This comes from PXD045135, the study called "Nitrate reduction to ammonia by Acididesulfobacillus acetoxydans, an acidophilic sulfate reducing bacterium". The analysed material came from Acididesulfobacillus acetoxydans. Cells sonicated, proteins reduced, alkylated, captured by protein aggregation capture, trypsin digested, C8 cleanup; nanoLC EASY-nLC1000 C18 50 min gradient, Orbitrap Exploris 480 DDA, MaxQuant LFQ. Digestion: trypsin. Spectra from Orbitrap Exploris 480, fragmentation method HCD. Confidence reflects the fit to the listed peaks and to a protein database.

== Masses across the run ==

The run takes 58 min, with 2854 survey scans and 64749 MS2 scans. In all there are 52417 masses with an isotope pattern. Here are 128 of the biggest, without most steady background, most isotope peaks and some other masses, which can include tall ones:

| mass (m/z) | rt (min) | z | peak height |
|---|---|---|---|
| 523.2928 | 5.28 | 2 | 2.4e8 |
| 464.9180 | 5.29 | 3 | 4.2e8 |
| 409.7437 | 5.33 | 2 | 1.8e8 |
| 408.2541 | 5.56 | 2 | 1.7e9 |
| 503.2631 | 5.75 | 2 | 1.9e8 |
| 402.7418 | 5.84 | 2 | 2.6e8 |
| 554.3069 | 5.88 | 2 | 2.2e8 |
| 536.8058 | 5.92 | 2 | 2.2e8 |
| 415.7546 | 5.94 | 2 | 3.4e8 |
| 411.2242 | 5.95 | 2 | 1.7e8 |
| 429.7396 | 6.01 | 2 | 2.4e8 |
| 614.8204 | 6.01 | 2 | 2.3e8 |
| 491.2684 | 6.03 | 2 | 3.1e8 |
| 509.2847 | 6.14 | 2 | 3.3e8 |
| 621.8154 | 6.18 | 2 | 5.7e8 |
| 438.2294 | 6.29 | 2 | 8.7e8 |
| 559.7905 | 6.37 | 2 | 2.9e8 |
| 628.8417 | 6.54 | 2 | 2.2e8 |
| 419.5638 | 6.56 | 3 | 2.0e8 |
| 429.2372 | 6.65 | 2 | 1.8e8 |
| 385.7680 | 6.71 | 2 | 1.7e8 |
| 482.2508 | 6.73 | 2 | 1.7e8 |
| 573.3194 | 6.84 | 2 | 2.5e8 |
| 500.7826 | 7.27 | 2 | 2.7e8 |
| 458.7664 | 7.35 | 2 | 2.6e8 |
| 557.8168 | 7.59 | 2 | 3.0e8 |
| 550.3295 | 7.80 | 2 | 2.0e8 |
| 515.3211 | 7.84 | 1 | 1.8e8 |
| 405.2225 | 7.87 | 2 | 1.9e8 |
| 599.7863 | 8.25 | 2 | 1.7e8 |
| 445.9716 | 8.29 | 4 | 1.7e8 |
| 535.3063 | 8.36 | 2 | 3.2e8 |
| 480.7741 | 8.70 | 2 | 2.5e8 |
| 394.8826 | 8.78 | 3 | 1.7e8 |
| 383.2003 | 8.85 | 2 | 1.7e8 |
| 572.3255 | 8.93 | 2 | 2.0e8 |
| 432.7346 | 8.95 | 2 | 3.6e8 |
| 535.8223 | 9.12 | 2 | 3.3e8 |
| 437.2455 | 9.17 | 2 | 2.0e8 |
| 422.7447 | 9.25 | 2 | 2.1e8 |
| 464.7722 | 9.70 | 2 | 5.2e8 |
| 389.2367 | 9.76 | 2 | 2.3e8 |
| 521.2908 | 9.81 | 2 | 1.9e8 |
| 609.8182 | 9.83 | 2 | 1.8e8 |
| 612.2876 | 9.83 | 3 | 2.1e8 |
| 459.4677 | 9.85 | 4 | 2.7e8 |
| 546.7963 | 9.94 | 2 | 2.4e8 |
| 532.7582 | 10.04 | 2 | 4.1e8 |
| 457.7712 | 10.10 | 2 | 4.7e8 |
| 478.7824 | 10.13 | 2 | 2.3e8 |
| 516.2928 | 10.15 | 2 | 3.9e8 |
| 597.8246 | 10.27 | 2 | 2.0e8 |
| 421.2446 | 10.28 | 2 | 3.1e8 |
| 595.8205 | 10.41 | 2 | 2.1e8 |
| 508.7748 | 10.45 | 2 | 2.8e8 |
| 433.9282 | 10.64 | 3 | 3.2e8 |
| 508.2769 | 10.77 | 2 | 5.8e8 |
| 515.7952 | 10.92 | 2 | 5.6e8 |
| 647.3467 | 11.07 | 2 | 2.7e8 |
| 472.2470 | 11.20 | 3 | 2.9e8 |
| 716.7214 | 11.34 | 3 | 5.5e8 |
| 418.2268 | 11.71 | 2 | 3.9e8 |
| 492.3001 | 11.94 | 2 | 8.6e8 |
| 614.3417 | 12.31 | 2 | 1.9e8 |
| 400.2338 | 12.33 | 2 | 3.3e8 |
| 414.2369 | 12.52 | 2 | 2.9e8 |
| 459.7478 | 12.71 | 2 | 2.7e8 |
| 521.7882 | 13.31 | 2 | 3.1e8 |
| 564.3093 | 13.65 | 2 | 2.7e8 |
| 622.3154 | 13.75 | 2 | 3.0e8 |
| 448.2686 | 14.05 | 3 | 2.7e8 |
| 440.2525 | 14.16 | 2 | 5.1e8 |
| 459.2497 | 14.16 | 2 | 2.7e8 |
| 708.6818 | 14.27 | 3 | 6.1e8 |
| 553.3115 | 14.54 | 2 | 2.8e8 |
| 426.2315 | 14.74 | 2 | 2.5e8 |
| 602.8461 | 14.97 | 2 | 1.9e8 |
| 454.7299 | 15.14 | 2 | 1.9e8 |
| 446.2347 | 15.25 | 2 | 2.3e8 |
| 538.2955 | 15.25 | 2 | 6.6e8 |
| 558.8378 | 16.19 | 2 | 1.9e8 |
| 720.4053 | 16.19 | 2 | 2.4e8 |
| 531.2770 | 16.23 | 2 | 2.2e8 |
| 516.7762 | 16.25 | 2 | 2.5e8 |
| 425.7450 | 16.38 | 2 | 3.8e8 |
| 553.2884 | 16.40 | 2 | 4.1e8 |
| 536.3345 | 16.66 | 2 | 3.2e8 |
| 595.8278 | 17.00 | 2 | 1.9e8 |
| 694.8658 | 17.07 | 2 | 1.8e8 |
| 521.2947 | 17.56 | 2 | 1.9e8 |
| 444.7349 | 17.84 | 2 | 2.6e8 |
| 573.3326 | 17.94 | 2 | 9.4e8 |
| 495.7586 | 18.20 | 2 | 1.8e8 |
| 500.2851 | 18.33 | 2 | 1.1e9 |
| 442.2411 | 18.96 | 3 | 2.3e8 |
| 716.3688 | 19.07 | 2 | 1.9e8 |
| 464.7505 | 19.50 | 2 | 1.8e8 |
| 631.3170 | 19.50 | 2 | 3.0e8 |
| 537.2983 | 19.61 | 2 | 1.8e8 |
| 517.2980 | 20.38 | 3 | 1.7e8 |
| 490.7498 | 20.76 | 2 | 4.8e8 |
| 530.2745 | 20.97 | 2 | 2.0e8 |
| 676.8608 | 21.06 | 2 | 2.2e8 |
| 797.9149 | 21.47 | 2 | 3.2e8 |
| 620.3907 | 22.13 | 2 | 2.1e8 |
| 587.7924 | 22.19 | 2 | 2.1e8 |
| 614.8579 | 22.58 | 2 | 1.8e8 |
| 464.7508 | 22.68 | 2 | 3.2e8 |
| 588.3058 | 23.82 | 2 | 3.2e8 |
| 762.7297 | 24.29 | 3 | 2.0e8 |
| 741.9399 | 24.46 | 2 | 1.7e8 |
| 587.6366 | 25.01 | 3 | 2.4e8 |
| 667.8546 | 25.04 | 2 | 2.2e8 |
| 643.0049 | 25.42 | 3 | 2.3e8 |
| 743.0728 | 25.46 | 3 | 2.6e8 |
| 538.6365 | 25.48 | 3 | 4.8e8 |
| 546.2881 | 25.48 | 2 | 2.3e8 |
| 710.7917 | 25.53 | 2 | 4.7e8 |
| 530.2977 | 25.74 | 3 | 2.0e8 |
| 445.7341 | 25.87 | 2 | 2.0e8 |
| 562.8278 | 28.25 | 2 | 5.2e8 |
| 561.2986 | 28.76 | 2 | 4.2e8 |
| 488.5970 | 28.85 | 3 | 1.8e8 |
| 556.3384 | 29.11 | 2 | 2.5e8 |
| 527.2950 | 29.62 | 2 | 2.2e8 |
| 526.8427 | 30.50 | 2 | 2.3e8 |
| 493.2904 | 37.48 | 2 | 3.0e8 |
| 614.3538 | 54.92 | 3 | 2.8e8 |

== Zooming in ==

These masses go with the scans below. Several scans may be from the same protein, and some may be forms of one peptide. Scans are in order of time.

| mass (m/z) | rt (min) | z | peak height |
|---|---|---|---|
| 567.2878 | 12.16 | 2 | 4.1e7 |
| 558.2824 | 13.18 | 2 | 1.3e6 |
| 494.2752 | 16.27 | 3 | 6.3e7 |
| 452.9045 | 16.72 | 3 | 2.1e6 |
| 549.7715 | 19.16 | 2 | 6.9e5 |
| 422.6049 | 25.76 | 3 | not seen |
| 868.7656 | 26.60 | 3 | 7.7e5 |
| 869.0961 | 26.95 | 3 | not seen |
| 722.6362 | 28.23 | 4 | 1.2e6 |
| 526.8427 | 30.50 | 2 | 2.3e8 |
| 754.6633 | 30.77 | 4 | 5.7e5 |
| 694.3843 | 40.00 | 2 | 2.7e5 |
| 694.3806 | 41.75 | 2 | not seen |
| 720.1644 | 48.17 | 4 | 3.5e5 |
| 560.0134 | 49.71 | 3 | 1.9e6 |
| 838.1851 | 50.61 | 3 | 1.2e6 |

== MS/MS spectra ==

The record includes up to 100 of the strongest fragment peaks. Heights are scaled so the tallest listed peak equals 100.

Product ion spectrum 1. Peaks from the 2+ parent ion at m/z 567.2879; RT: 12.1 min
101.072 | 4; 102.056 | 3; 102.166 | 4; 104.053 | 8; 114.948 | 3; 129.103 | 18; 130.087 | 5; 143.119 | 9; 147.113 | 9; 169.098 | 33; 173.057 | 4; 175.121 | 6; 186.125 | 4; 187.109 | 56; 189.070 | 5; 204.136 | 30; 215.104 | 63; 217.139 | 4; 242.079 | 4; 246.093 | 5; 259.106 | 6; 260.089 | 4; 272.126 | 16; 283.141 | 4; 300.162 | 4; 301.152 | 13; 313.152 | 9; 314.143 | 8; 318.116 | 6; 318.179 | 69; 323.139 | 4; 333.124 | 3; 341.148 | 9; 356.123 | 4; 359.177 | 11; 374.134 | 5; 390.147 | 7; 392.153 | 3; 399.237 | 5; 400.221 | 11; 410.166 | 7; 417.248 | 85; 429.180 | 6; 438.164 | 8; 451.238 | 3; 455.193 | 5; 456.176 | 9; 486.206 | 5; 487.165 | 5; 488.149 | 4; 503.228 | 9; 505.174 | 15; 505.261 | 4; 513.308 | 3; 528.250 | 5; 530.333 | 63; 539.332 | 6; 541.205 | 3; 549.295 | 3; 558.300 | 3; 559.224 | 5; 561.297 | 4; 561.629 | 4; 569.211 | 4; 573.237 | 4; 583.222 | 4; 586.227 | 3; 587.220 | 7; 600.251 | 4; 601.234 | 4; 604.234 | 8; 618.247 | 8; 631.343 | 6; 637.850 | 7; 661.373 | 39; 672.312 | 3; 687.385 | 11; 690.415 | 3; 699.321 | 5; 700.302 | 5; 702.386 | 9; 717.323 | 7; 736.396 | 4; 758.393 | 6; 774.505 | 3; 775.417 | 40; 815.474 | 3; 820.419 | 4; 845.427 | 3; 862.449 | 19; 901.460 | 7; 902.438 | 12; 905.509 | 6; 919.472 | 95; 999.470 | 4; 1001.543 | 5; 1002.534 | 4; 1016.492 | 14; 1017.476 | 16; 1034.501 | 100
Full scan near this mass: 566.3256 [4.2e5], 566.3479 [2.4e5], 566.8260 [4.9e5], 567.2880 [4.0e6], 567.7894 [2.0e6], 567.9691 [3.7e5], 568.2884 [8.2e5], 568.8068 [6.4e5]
Peak annotations:
147.11 y(1) +K
204.14 y(2) +G
318.18 y(3) +N
417.25 y(4) +V
530.33 y(5) +I
661.37 y(6) +M
775.42 y(7) +N
862.45 y(8) +S
919.47 y(9) +G
1034.50 y(10) +D
215.10 b(2) +VD
272.13 b(3) +G
717.32 b(7)
129.10 y(1)-H2O
130.09 y(1)-NH3
186.13 y(2)-H2O
301.15 y(3)-NH3
399.24 y(4)-H2O
400.22 y(4)-NH3
513.31 y(5)-NH3
758.39 y(7)-NH3
845.43 y(8)-NH3
901.46 y(9)-H2O
902.44 y(9)-NH3
451.24 y(9)-H2O²⁺
1016.49 y(10)-H2O
1017.48 y(10)-NH3
341.15 b(4)-H2O
455.19 b(5)-H2O
456.18 b(5)-NH3
586.23 b(6)-H2O
587.22 b(6)-NH3
699.32 b(7)-H2O
700.30 b(7)-NH3
187.11 a(2)
173.06 int(DG)
242.08 int(DGS-H2O)
246.09 int(NM)
259.11 int(GSN)
260.09 int(DGS)
333.12 int(SNM)
359.18 int(NMI)
374.13 int(DGSN)
390.15 int(GSNM)
104.05 imm(M)
Candidates, best first: {"VDGSNMIVNGK": "very strong"}

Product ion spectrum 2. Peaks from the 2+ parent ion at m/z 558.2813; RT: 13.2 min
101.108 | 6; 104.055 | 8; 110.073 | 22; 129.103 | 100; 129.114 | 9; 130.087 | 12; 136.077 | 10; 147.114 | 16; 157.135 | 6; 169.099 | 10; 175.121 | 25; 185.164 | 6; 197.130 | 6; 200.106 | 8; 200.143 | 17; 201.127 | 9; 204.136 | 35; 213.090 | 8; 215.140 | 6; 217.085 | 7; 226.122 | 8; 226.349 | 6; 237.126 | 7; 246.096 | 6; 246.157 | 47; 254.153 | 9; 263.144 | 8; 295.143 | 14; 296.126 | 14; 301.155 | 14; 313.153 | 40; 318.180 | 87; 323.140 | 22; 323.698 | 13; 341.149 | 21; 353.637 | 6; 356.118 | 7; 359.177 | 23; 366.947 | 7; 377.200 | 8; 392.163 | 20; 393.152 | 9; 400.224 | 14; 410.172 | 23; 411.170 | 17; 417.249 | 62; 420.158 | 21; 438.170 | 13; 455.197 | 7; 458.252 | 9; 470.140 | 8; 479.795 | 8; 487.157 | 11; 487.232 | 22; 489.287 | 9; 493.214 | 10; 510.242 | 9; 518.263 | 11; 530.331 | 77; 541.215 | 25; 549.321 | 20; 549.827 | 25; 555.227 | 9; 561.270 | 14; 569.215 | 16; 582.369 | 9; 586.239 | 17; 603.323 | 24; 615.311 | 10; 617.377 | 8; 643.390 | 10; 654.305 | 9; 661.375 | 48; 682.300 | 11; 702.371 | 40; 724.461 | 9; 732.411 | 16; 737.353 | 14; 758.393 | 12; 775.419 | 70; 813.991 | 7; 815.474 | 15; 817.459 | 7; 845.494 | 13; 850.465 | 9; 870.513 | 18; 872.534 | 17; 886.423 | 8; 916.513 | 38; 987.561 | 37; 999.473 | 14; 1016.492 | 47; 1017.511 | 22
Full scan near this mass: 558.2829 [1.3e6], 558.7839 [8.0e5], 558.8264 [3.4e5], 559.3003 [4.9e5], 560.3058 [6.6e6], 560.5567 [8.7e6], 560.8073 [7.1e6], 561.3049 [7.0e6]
Relative to scan 1, this peptide measures about 18.01 Da lighter. Recurring here: scan 1's y(1), y(2), y(3), y(4), y(5), y(6) and y(7). Moved by the same mass: that scan's y(10) to 1016.49.
Peak annotations:
147.11 y(1) +K
204.14 y(2) +G
318.18 y(3) +N
417.25 y(4) +V
530.33 y(5) +I
661.38 y(6) +M
775.42 y(7) +N
1016.49 y(10) +D(-h2o)GS
341.15 b(4)
455.20 b(5) +N
586.24 b(6) +M
129.10 y(1)-H2O
130.09 y(1)-NH3
301.16 y(3)-NH3
400.22 y(4)-NH3
758.39 y(7)-NH3
999.47 y(10)-NH3
323.14 b(4)-H2O
438.17 b(5)-NH3
169.10 a(2)
226.12 a(3)
313.15 a(4)
359.18 int(NMI)
101.11 imm(K)
104.06 imm(M)
Candidates, best first: {"VD(-h2o)GSNMIVNGK": "weak", "VDGS(-h2o)NMIVNGK": "very weak"}

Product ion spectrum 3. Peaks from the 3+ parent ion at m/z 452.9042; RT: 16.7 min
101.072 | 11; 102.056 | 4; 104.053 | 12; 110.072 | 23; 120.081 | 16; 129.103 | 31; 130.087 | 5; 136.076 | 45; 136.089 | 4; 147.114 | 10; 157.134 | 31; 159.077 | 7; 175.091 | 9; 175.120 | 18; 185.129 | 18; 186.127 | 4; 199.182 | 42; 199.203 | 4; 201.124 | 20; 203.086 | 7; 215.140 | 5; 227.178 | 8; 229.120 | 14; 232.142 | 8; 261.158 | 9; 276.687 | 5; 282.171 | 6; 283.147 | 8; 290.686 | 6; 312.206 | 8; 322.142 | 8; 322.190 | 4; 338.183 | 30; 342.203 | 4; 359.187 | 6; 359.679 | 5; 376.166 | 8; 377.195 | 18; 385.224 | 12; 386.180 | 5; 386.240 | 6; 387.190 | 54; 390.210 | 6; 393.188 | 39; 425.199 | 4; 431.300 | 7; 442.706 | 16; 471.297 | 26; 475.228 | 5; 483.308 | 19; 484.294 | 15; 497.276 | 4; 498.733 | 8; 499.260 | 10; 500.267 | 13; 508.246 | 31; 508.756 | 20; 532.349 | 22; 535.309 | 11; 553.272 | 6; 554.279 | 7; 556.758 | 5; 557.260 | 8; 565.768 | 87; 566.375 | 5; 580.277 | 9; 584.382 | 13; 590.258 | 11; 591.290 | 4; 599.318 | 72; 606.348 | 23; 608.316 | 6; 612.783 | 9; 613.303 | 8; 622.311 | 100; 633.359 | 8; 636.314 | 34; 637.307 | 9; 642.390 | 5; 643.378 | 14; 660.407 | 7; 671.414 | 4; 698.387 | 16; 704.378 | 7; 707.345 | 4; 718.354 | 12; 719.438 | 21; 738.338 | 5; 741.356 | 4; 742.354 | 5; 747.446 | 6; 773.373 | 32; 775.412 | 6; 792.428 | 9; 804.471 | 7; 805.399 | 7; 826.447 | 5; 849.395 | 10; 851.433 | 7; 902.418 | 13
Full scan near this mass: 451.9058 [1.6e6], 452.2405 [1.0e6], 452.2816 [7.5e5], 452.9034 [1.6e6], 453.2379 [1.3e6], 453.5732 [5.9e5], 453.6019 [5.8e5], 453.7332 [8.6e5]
Peak annotations:
175.12 y(1) +R
393.19 y(2) +W(diox)
636.31 y(4) +KD
773.37 y(5) +H
387.19 y(5)²⁺
902.42 y(6) +E
565.77 y(8)²⁺ +DL
622.31 y(9)²⁺ +L
227.18 b(2) +IL
342.20 b(3) +D
376.17 y(2)-NH3
442.71 y(6)-H2O²⁺
556.76 y(8)-H2O²⁺
557.26 y(8)-NH3²⁺
613.30 y(9)-H2O²⁺
199.18 a(2)
102.06 imm(E)
110.07 imm(H)
Candidates, best first: {"ILDLEHKDW(diox)R": "strong"}

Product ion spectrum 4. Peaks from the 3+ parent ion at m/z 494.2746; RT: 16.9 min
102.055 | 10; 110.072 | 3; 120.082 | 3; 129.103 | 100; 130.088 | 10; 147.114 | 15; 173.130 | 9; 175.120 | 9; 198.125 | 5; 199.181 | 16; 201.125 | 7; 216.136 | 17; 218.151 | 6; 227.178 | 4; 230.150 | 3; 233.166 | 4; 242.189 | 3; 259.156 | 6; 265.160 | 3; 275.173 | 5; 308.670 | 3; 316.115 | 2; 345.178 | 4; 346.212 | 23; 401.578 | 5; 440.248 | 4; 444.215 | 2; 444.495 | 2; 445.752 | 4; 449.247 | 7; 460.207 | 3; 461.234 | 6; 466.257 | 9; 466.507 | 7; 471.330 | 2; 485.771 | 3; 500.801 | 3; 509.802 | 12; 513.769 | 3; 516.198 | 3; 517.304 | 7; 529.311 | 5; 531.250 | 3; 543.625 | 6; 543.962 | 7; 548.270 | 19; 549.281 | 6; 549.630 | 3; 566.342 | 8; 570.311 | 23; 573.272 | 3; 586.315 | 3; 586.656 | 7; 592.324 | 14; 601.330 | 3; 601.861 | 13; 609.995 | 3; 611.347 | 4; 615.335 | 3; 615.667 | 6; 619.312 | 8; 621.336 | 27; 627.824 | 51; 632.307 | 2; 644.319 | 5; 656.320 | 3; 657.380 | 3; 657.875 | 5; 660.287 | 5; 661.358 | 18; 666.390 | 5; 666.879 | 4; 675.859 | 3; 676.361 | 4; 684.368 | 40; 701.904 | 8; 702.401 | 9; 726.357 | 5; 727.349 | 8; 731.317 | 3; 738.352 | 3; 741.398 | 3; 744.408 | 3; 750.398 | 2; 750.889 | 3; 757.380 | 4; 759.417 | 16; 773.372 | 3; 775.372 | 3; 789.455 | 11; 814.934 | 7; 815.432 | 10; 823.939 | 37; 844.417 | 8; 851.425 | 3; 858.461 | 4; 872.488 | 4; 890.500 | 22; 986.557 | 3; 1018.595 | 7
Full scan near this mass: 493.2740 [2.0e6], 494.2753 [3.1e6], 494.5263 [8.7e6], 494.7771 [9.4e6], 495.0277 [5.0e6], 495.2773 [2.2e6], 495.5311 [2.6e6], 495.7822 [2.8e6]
Compared with scan 3, the neutral mass is about 124.11 Da heavier. The peaks in common include scan 3's b(2) and y(1). Shifted by that mass, divided by the ion's charge: scan 3's y(2) to 517.30 (y(3) here), y(5)²⁺ to 449.25 (y(6)²⁺ here), y(8)²⁺ to 627.82 (y(9)²⁺ here), y(9)²⁺ to 684.37 (y(10)²⁺ here).
Peak annotations:
175.12 y(1) +R
517.30 y(3) +WR
259.16 y(3)²⁺
449.25 y(6)²⁺ +HKD
513.77 y(7)²⁺ +E
570.31 y(8)²⁺ +L
627.82 y(9)²⁺ +D
684.37 y(10)²⁺ +L
227.18 b(2) +IL
619.31 y(9)-NH3²⁺
675.86 y(10)-NH3²⁺
199.18 a(2)
586.32 int(KDWR)
102.06 imm(E)
110.07 imm(H)
676.36 y(10)-NH3²⁺ 13C
Candidates, best first: {"ILDLEHKDWRR": "very strong"}
Likely also present: ISKEDAEALKTKLSDAGAK [z=4] - y(1) 147.11, b(2) 201.13, y(2) 218.15, y(3) 275.17, y(4) 346.21, y(6) 548.27, y(7) 661.36, b(7) 773.37, y(8) 789.46, b(8) 844.42, y(9) 890.50, y(10) 1018.60

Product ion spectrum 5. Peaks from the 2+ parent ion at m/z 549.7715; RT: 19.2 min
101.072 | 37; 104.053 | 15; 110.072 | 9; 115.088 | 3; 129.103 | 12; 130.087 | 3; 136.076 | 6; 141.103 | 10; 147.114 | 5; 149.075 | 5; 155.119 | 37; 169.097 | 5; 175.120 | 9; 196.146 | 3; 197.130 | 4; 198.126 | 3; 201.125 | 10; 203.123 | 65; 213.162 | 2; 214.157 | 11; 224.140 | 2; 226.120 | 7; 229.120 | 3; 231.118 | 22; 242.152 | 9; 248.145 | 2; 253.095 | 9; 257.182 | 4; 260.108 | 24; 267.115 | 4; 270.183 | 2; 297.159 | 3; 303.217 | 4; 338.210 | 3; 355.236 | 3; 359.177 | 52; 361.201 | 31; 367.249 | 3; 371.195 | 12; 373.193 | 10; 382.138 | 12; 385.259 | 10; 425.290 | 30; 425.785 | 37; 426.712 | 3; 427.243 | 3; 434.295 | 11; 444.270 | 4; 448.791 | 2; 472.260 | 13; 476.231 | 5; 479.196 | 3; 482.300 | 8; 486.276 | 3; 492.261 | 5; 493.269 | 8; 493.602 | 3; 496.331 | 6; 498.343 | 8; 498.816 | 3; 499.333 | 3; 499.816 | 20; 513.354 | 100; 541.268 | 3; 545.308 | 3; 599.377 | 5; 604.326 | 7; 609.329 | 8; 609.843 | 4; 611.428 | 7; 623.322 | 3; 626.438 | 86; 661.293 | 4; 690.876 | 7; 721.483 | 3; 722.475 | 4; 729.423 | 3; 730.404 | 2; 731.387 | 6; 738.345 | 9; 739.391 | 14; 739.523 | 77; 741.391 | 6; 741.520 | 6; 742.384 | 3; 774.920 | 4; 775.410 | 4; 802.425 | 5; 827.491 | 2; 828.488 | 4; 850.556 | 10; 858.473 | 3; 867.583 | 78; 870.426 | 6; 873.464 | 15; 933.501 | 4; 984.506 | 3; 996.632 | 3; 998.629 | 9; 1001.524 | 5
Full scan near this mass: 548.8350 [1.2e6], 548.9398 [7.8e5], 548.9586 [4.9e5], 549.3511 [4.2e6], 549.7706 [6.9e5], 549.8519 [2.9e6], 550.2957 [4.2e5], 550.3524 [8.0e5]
Peak annotations:
175.12 y(1) +R
361.20 y(2) +W
476.23 y(3) +D
604.33 y(4) +K
741.39 y(5) +H
371.20 y(5)²⁺
870.43 y(6) +E
492.26 y(7)²⁺ +L
229.12 b(2) +DL
623.32 b(5) +EHK
738.35 b(6) +D
426.71 y(6)-H2O²⁺
201.13 a(2)
541.27 precursor-NH3²⁺
110.07 imm(H)
Candidates, best first: {"DLEHKDWR": "strong"}

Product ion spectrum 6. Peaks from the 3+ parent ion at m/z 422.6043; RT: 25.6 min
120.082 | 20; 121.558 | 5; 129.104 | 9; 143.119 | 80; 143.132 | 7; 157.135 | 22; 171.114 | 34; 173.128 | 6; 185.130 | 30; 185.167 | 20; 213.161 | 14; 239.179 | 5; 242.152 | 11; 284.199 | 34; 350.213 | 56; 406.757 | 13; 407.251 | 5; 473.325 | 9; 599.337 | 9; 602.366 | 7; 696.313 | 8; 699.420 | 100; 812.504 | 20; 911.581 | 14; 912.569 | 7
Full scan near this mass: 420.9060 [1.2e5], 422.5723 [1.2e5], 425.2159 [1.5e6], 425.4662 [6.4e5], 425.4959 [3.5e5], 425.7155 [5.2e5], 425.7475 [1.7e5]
Peak annotations:
473.33 y(4)
602.37 y(5) +E
699.42 y(6) +P
350.21 y(6)²⁺
812.50 y(7) +L
406.76 y(7)²⁺
911.58 y(8) +V
171.11 b(2) +AV
242.15 b(3) +A
143.12 a(2)
157.14 int(AL-CO)
185.13 int(AL)
185.17 int(LV-CO)
213.16 int(LV)
284.20 int(VAL)
Candidates, best first: {"AVALVLPELKGR": "very strong"}

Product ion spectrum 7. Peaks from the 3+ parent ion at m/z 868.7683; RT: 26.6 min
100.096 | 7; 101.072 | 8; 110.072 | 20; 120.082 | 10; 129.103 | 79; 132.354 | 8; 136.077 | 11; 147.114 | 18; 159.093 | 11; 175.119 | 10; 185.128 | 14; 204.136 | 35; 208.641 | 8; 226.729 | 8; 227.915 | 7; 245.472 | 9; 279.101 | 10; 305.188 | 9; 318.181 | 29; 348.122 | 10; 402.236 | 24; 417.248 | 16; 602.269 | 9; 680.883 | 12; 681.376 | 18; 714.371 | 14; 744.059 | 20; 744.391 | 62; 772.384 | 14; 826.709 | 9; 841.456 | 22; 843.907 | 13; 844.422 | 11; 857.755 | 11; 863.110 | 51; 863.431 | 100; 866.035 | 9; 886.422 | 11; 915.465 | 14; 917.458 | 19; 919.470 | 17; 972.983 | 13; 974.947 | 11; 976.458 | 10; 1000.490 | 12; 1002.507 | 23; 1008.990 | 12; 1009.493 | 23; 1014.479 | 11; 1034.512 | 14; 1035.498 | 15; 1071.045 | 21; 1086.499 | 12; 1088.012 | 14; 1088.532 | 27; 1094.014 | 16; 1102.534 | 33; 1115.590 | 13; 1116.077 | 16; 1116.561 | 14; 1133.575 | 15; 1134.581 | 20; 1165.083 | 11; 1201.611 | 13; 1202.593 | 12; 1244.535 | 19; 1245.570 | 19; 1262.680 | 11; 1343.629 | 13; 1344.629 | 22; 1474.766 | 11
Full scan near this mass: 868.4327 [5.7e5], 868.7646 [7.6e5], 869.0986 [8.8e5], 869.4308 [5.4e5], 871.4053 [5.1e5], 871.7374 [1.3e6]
Compared with scan 1, this peptide measures about 1470.72 Da heavier. The peaks in common include scan 1's y(1), y(2), y(3), y(4), y(9) and y(10).
Peak annotations:
147.11 y(1) +K
204.14 y(2) +G
318.18 y(3) +N
417.25 y(4) +V
919.47 y(9)
1034.51 y(10) +D
1133.58 y(11) +V
680.88 y(13)²⁺ +VK
279.10 b(2) +YD
602.27 b(5) +SVH
772.38 b(7) +GI
1014.48 b(9) +LE
1244.54 b(11) +DD
1343.63 b(12) +V
129.10 y(1)-H2O
1116.56 y(11)-NH3
348.12 b(3)-H2O
110.07 imm(H)
136.08 imm(Y)
1134.58 y(11) 13C
Candidates, best first: {"YDSVHGILEDDVKVDGSNMIVNGK": "strong"}

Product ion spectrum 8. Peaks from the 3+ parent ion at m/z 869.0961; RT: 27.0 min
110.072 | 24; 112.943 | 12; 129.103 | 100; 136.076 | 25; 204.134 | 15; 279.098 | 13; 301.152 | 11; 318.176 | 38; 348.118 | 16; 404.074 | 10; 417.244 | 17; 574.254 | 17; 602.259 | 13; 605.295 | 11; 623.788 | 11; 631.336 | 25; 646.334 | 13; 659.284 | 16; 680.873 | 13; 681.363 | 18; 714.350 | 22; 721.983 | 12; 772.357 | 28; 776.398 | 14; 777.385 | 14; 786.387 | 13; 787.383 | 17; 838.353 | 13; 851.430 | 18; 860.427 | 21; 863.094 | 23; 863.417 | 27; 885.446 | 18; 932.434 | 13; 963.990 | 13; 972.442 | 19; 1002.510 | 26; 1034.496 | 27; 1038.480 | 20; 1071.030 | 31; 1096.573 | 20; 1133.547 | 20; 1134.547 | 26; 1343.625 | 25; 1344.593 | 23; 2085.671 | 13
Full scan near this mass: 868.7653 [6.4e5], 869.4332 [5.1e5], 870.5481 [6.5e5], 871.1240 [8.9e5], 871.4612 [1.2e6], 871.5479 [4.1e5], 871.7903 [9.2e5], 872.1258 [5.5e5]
Peak annotations:
204.13 y(2) +GK
318.18 y(3) +N
417.24 y(4) +V
1034.50 y(10)
1133.55 y(11) +V
631.34 y(12)²⁺ +K
680.87 y(13)²⁺ +V
860.43 y(16)²⁺ +EDD
279.10 b(2) +YD
602.26 b(5) +SVH
659.28 b(6) +G
772.36 b(7) +I
885.45 b(8) +L
1343.63 b(12)
972.44 b(18)²⁺
129.10 y(1)-H2O
301.15 y(3)-NH3
787.38 y(15)-NH3²⁺
348.12 b(3)-H2O
777.39 b(14)-NH3²⁺
863.42 b(16)-NH3²⁺
863.09 precursor-NH3³⁺
110.07 imm(H)
136.08 imm(Y)
1134.55 y(11) 13C
Candidates, best first: {"YDSVHGILEDDVKVDGSNMIVNGK with an M+1 precursor": "very weak", "YDSVHGILEDDVKVDGSN(deam)MIVNGK": "very weak"}

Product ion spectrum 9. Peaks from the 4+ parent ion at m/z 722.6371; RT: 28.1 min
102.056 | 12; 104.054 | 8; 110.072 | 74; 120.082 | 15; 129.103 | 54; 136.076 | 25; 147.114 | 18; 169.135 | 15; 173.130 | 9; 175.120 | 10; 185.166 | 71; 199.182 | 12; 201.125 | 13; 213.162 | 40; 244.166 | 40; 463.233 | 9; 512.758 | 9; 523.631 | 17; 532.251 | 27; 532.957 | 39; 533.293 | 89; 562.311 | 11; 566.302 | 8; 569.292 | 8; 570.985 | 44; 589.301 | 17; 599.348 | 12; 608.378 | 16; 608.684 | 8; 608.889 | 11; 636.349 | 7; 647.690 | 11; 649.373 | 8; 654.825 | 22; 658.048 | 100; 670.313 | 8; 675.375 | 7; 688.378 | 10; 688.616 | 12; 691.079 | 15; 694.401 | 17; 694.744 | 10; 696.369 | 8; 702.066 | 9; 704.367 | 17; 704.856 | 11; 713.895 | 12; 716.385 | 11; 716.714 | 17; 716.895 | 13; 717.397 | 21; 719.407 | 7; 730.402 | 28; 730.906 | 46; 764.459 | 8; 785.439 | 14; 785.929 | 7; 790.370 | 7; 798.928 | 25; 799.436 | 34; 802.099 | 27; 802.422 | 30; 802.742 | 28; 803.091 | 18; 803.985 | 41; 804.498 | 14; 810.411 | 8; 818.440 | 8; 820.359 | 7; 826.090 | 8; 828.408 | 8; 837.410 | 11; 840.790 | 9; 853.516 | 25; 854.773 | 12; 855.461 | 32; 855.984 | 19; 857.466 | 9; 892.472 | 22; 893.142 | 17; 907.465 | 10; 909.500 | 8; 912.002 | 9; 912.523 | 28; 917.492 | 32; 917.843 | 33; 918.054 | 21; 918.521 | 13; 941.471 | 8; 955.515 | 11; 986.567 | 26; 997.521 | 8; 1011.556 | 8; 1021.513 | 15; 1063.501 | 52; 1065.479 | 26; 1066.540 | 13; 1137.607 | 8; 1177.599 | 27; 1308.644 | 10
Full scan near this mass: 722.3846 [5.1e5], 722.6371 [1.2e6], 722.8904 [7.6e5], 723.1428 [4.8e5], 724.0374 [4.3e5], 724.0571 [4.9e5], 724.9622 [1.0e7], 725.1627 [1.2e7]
Peak annotations:
147.11 y(1) +K
244.17 y(2) +P
649.37 y(5) +KYN
907.47 y(7) +EE
1021.51 y(8) +N
1177.60 y(10) +GV
589.30 y(10)²⁺
1308.64 y(11) +M
654.83 y(11)²⁺
704.37 y(12)²⁺ +V
802.10 y(21)³⁺
854.77 y(23)³⁺ +SA
892.47 y(24)³⁺ +I
213.16 b(2) +VI
855.98 b(16)²⁺
129.10 y(1)-H2O
802.42 y(14)-H2O²⁺
675.38 b(13)-H2O²⁺
185.17 a(2)
670.31 int(PAKEED)
102.06 imm(E)
104.05 imm(M)
136.08 imm(Y)
Candidates, best first: {"VIISAPAKEEDITIVMGVNEEKYNPK": "strong"}

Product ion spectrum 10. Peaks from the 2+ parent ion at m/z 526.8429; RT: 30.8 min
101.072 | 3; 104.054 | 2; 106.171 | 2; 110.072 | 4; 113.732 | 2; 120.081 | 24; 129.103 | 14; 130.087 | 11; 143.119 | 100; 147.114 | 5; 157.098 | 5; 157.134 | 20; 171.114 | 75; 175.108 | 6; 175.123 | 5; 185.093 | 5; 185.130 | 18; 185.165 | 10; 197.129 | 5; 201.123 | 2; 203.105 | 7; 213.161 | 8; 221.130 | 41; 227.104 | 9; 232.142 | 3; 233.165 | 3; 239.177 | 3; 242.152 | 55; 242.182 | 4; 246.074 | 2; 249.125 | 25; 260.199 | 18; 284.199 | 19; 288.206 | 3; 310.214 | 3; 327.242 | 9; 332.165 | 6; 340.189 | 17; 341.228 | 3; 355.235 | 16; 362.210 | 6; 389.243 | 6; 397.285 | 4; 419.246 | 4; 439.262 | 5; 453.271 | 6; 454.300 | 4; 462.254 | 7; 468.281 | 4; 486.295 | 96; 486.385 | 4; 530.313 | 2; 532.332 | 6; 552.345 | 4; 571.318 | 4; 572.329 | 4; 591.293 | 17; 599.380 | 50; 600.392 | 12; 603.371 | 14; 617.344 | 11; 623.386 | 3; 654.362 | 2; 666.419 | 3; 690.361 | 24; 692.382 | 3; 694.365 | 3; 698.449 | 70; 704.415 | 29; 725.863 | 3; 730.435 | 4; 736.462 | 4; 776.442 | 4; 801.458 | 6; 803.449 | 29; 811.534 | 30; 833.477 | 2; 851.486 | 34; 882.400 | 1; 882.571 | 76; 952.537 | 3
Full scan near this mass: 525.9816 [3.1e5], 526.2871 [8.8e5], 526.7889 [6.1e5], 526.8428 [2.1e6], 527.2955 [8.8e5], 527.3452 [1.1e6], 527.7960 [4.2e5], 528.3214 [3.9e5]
Against scan 6, this peptide measures about 213.12 Da lighter. Shared peaks include that scan's b(2) and b(3). Shifted by that mass: that scan's y(4) to 260.20 (y(2) here), y(5) to 389.24 (y(3) here), y(6) to 486.30 (y(4) here), y(7) to 599.38 (y(5) here), y(8) to 698.45 (y(6) here).
Peak annotations:
147.11 y(1) +K
260.20 y(2) +L
389.24 y(3) +E
486.30 y(4) +P
599.38 y(5) +L
698.45 y(6) +V
811.53 y(7) +L
882.57 y(8) +A
171.11 b(2) +AV
242.15 b(3) +A
355.24 b(4) +L
454.30 b(5) +V
129.10 y(1)-H2O
130.09 y(1)-NH3
468.28 y(4)-H2O
143.12 a(2)
327.24 a(4)
157.13 int(AL-CO)
185.13 int(AL)
185.17 int(LV-CO)
213.16 int(LV)
227.10 int(PE)
284.20 int(VAL)
310.21 int(VLP)
340.19 int(LPE)
397.29 int(ALVL)
453.27 int(LPEL)
Candidates, best first: {"AVALVLPELK": "very strong"}
Likely also present: TTFTALMLR [z=2] - b(2) 203.11, y(2) 288.21, y(3) 419.25, y(4) 532.33, y(5) 603.37, y(6) 704.42, y(7) 851.49, y(8) 952.54

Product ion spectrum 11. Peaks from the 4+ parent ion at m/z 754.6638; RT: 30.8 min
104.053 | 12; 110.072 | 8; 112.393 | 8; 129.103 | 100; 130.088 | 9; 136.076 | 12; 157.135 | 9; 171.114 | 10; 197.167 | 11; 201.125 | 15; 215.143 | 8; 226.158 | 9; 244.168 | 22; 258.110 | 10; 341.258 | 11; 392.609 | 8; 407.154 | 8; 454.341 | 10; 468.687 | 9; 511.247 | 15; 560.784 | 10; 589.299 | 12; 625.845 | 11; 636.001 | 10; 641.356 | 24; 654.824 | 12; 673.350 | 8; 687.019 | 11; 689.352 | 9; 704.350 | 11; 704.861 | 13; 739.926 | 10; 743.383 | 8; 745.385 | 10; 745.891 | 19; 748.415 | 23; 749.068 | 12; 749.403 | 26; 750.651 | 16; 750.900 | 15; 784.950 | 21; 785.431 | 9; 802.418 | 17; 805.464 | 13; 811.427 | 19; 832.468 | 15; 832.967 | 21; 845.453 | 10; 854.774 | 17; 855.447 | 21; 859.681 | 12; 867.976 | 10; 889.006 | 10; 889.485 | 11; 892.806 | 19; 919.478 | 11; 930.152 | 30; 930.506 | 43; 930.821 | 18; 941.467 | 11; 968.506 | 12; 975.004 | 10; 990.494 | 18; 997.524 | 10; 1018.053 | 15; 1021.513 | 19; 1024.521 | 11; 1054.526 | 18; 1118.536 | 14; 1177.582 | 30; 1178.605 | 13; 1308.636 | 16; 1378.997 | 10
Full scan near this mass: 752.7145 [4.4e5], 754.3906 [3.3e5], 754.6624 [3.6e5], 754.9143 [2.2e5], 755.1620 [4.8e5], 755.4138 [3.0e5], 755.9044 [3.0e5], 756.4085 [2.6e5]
Relative to scan 9, the neutral mass is about 128.11 Da heavier. The peaks in common include scan 9's y(2), y(8), y(10), y(10)²⁺, y(11), y(11)²⁺, y(12)²⁺ and y(23)³⁺.
Peak annotations:
244.17 y(2) +PK
1021.51 y(8)
511.25 y(8)²⁺
560.78 y(9)²⁺ +V
1177.58 y(10) +G
589.30 y(10)²⁺
1308.64 y(11) +M
654.82 y(11)²⁺
704.35 y(12)²⁺ +V
811.43 y(14)²⁺ +TI
867.98 y(15)²⁺ +I
1054.53 y(18)²⁺ +EED
854.77 y(23)³⁺
930.15 y(25)³⁺ +II
341.26 b(3) +KVI
454.34 b(4) +I
641.36 b(12)²⁺
748.42 b(14)²⁺ +IT
832.47 b(23)³⁺
129.10 y(1)-H2O
130.09 y(1)-NH3
226.16 y(2)-H2O
802.42 y(14)-H2O²⁺
739.93 b(14)-NH3²⁺
104.05 imm(M)
136.08 imm(Y)
Candidates, best first: {"KVIISAPAKEEDITIVMGVNEEKYNPK": "very strong"}

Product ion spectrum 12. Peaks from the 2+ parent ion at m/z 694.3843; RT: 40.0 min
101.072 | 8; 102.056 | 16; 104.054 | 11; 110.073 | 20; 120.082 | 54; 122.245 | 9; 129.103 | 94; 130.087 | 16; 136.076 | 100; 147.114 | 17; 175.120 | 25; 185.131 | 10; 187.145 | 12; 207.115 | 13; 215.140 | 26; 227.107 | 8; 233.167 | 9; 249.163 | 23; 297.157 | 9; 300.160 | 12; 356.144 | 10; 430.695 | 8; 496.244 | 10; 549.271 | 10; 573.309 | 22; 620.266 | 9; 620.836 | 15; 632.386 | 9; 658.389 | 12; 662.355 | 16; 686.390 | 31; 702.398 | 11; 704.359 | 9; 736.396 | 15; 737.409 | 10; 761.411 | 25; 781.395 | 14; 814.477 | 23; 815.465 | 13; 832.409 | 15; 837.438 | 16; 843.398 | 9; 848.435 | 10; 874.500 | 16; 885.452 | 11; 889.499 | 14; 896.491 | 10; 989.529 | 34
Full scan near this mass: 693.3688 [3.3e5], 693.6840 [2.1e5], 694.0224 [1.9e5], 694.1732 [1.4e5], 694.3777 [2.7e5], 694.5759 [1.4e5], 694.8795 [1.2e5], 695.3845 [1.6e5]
Peak annotations:
175.12 y(1) +R
549.27 y(5)
662.36 y(6) +I
761.41 y(7) +V
874.50 y(8) +I
989.53 y(9) +D
573.31 y(11)²⁺ +GV
300.16 b(3) +ELG
496.24 b(5)-H2O
102.06 a(1)
215.14 a(2)
Candidates, best first: {"ELGVDIVIESTGR": "strong"}

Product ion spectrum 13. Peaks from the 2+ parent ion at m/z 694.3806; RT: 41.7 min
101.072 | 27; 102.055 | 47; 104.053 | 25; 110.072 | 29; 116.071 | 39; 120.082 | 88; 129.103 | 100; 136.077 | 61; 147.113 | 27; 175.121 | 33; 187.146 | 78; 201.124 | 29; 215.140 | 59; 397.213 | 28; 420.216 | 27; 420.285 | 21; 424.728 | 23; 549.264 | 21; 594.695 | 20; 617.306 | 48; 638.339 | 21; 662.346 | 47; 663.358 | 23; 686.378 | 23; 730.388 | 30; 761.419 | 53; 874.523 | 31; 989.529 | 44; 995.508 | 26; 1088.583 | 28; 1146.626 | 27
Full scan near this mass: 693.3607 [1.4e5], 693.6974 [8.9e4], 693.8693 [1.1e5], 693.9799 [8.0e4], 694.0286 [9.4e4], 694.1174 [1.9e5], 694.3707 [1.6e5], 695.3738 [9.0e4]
Same precursor as scan 12, but 2 min later. The peaks in common include scan 12's y(1), y(5), y(6), y(7) and y(9).
Peak annotations:
175.12 y(1) +R
420.22 y(4) +STG
549.26 y(5) +E
662.35 y(6) +I
761.42 y(7) +V
989.53 y(9) +DI
1088.58 y(10) +V
102.06 a(1)
215.14 a(2)
Candidates, best first: {"ELGVDIVIESTGR": "very strong"}

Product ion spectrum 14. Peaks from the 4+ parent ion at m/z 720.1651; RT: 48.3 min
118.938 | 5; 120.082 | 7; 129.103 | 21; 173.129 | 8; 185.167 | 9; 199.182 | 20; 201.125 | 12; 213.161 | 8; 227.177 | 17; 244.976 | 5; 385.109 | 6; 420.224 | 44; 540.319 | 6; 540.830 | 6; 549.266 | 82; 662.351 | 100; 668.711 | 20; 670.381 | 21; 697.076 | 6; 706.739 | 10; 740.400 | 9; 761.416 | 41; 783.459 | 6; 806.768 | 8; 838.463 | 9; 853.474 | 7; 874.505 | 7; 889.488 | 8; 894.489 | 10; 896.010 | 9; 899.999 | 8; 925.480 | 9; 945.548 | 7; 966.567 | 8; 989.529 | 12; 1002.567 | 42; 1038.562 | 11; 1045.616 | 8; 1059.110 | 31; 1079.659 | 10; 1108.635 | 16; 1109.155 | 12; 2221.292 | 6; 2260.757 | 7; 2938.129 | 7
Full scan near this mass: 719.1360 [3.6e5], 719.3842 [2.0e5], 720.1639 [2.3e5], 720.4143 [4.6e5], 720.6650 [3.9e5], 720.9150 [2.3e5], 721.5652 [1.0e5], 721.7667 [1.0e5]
Compared with scan 12, this peptide measures about 1489.88 Da heavier. Recurring here: scan 12's y(5), y(6), y(7), y(8) and y(9).
Peak annotations:
420.22 y(4)
549.27 y(5) +E
662.35 y(6) +I
761.42 y(7) +V
874.51 y(8) +I
989.53 y(9) +D
900.00 y(16)²⁺
227.18 b(2) +IL
670.38 b(6)
838.46 b(8) +PA
966.57 b(9) +K
1079.66 b(10) +L
1002.57 b(18)²⁺
668.71 b(18)³⁺
1059.11 b(19)²⁺ +I
1108.64 b(20)²⁺ +V
199.18 a(2)
185.17 int(IV-CO)
213.16 int(IV)
Candidates, best first: {"ILAEKDPAKLPWKELGVDIVIESTGR": "strong"}

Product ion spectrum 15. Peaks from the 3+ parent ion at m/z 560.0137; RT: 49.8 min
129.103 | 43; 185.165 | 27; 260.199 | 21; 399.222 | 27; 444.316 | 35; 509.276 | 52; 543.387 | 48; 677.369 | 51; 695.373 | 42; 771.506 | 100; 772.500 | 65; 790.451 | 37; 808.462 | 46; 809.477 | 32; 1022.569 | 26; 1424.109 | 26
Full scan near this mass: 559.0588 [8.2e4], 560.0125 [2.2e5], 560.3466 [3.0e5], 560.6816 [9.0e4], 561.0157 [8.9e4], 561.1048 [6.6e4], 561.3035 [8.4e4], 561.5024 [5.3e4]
Peak annotations:
260.20 y(2) +LK
444.32 y(4) +AI
543.39 y(5) +V
771.51 y(7) +DL
509.28 b(5)
695.37 b(7) +VS
808.46 b(8) +L
1022.57 b(10) +VD
129.10 y(1)-H2O
677.37 b(7)-H2O
790.45 b(8)-H2O
Candidates, best first: {"VPTPNVSLVDLVAILK": "strong"}

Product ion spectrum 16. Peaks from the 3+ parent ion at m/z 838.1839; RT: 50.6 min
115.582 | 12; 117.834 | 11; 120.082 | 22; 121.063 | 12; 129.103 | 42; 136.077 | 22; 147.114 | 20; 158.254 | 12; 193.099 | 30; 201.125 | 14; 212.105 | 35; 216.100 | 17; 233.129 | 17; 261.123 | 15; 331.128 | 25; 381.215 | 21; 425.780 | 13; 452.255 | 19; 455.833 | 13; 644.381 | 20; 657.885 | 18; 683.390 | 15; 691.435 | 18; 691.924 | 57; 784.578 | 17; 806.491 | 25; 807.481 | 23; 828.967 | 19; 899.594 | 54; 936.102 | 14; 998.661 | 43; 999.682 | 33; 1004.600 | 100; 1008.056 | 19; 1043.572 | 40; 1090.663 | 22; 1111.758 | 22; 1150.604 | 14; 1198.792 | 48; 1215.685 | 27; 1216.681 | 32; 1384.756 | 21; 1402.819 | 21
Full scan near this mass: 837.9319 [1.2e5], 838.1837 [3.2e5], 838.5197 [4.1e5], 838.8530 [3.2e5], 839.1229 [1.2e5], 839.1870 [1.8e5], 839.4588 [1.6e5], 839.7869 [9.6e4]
Peak annotations:
147.11 y(1) +K
784.58 y(7)
899.59 y(8) +D
998.66 y(9) +V
1111.76 y(10) +L
1198.79 y(11) +S
381.22 b(4)
452.26 b(5) +A
806.49 b(8) +VRV
1004.60 b(10) +PT
1215.69 b(12) +PN
657.89 b(13)²⁺ +V
807.48 b(16)²⁺ +SLV
129.10 y(1)-H2O
193.10 b(2)-H2O
1384.76 b(14)-NH3
201.13 int(SL)
212.11 int(PN)
1216.68 b(12) 13C
Candidates, best first: {"LN(-nh3)GLAVRVPTPNVSLVDLVAILKK": "very weak"}

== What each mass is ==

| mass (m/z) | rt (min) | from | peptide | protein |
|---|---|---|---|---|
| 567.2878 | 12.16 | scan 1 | VDGSNMIVNGK | Glyceraldehyde-3-phosphate dehydrogenase (A0A8S0X5T8) |
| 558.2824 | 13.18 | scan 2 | VD(-h2o)GSNMIVNGK (site uncertain) | Glyceraldehyde-3-phosphate dehydrogenase (A0A8S0X5T8) |
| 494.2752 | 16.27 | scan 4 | ILDLEHKDWRR | Glyceraldehyde-3-phosphate dehydrogenase (A0A8S0X5T8) |
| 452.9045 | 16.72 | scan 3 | ILDLEHKDW(diox)R | Glyceraldehyde-3-phosphate dehydrogenase (A0A8S0X5T8) |
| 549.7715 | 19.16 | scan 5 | DLEHKDWR | Glyceraldehyde-3-phosphate dehydrogenase (A0A8S0X5T8) |
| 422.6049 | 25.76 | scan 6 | AVALVLPELKGR | Glyceraldehyde-3-phosphate dehydrogenase (A0A8S0X5T8) |
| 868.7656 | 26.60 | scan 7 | YDSVHGILEDDVKVDGSNMIVNGK | Glyceraldehyde-3-phosphate dehydrogenase (A0A8S0X5T8) |
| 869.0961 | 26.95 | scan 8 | YDSVHGILEDDVKVDGSNMIVNGK with an M+1 precursor (only a guess) | Glyceraldehyde-3-phosphate dehydrogenase (A0A8S0X5T8), if the peptide is right |
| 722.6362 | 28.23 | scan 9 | VIISAPAKEEDITIVMGVNEEKYNPK | Glyceraldehyde-3-phosphate dehydrogenase (A0A8S0X5T8) |
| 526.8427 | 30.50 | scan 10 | AVALVLPELK | Glyceraldehyde-3-phosphate dehydrogenase (A0A8S0X5T8) |
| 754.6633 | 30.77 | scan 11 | KVIISAPAKEEDITIVMGVNEEKYNPK | Glyceraldehyde-3-phosphate dehydrogenase (A0A8S0X5T8) |
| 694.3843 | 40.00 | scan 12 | ELGVDIVIESTGR | Glyceraldehyde-3-phosphate dehydrogenase (A0A8S0X5T8) |
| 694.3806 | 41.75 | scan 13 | ELGVDIVIESTGR | Glyceraldehyde-3-phosphate dehydrogenase (A0A8S0X5T8) |
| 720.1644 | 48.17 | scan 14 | ILAEKDPAKLPWKELGVDIVIESTGR | Glyceraldehyde-3-phosphate dehydrogenase (A0A8S0X5T8) |
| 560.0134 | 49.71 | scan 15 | VPTPNVSLVDLVAILK | Glyceraldehyde-3-phosphate dehydrogenase (A0A8S0X5T8) |
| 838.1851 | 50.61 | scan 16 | LN(-nh3)GLAVRVPTPNVSLVDLVAILKK (only a guess) | Glyceraldehyde-3-phosphate dehydrogenase (A0A8S0X5T8), if the peptide is right |

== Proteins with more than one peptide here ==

- Scans 1, 2, 3, 4, 5, 6, 7, 9, 10, 11, 12, 13, 14 and 15: 12 peptides of Glyceraldehyde-3-phosphate dehydrogenase (DEACI_2591, A0A8S0X5T8). These scans cover residues 48-71, 75-100, 117-143, 188-198, 216-227 and 235-250 of its 336 residues. Scans 8 and 16 may belong here too.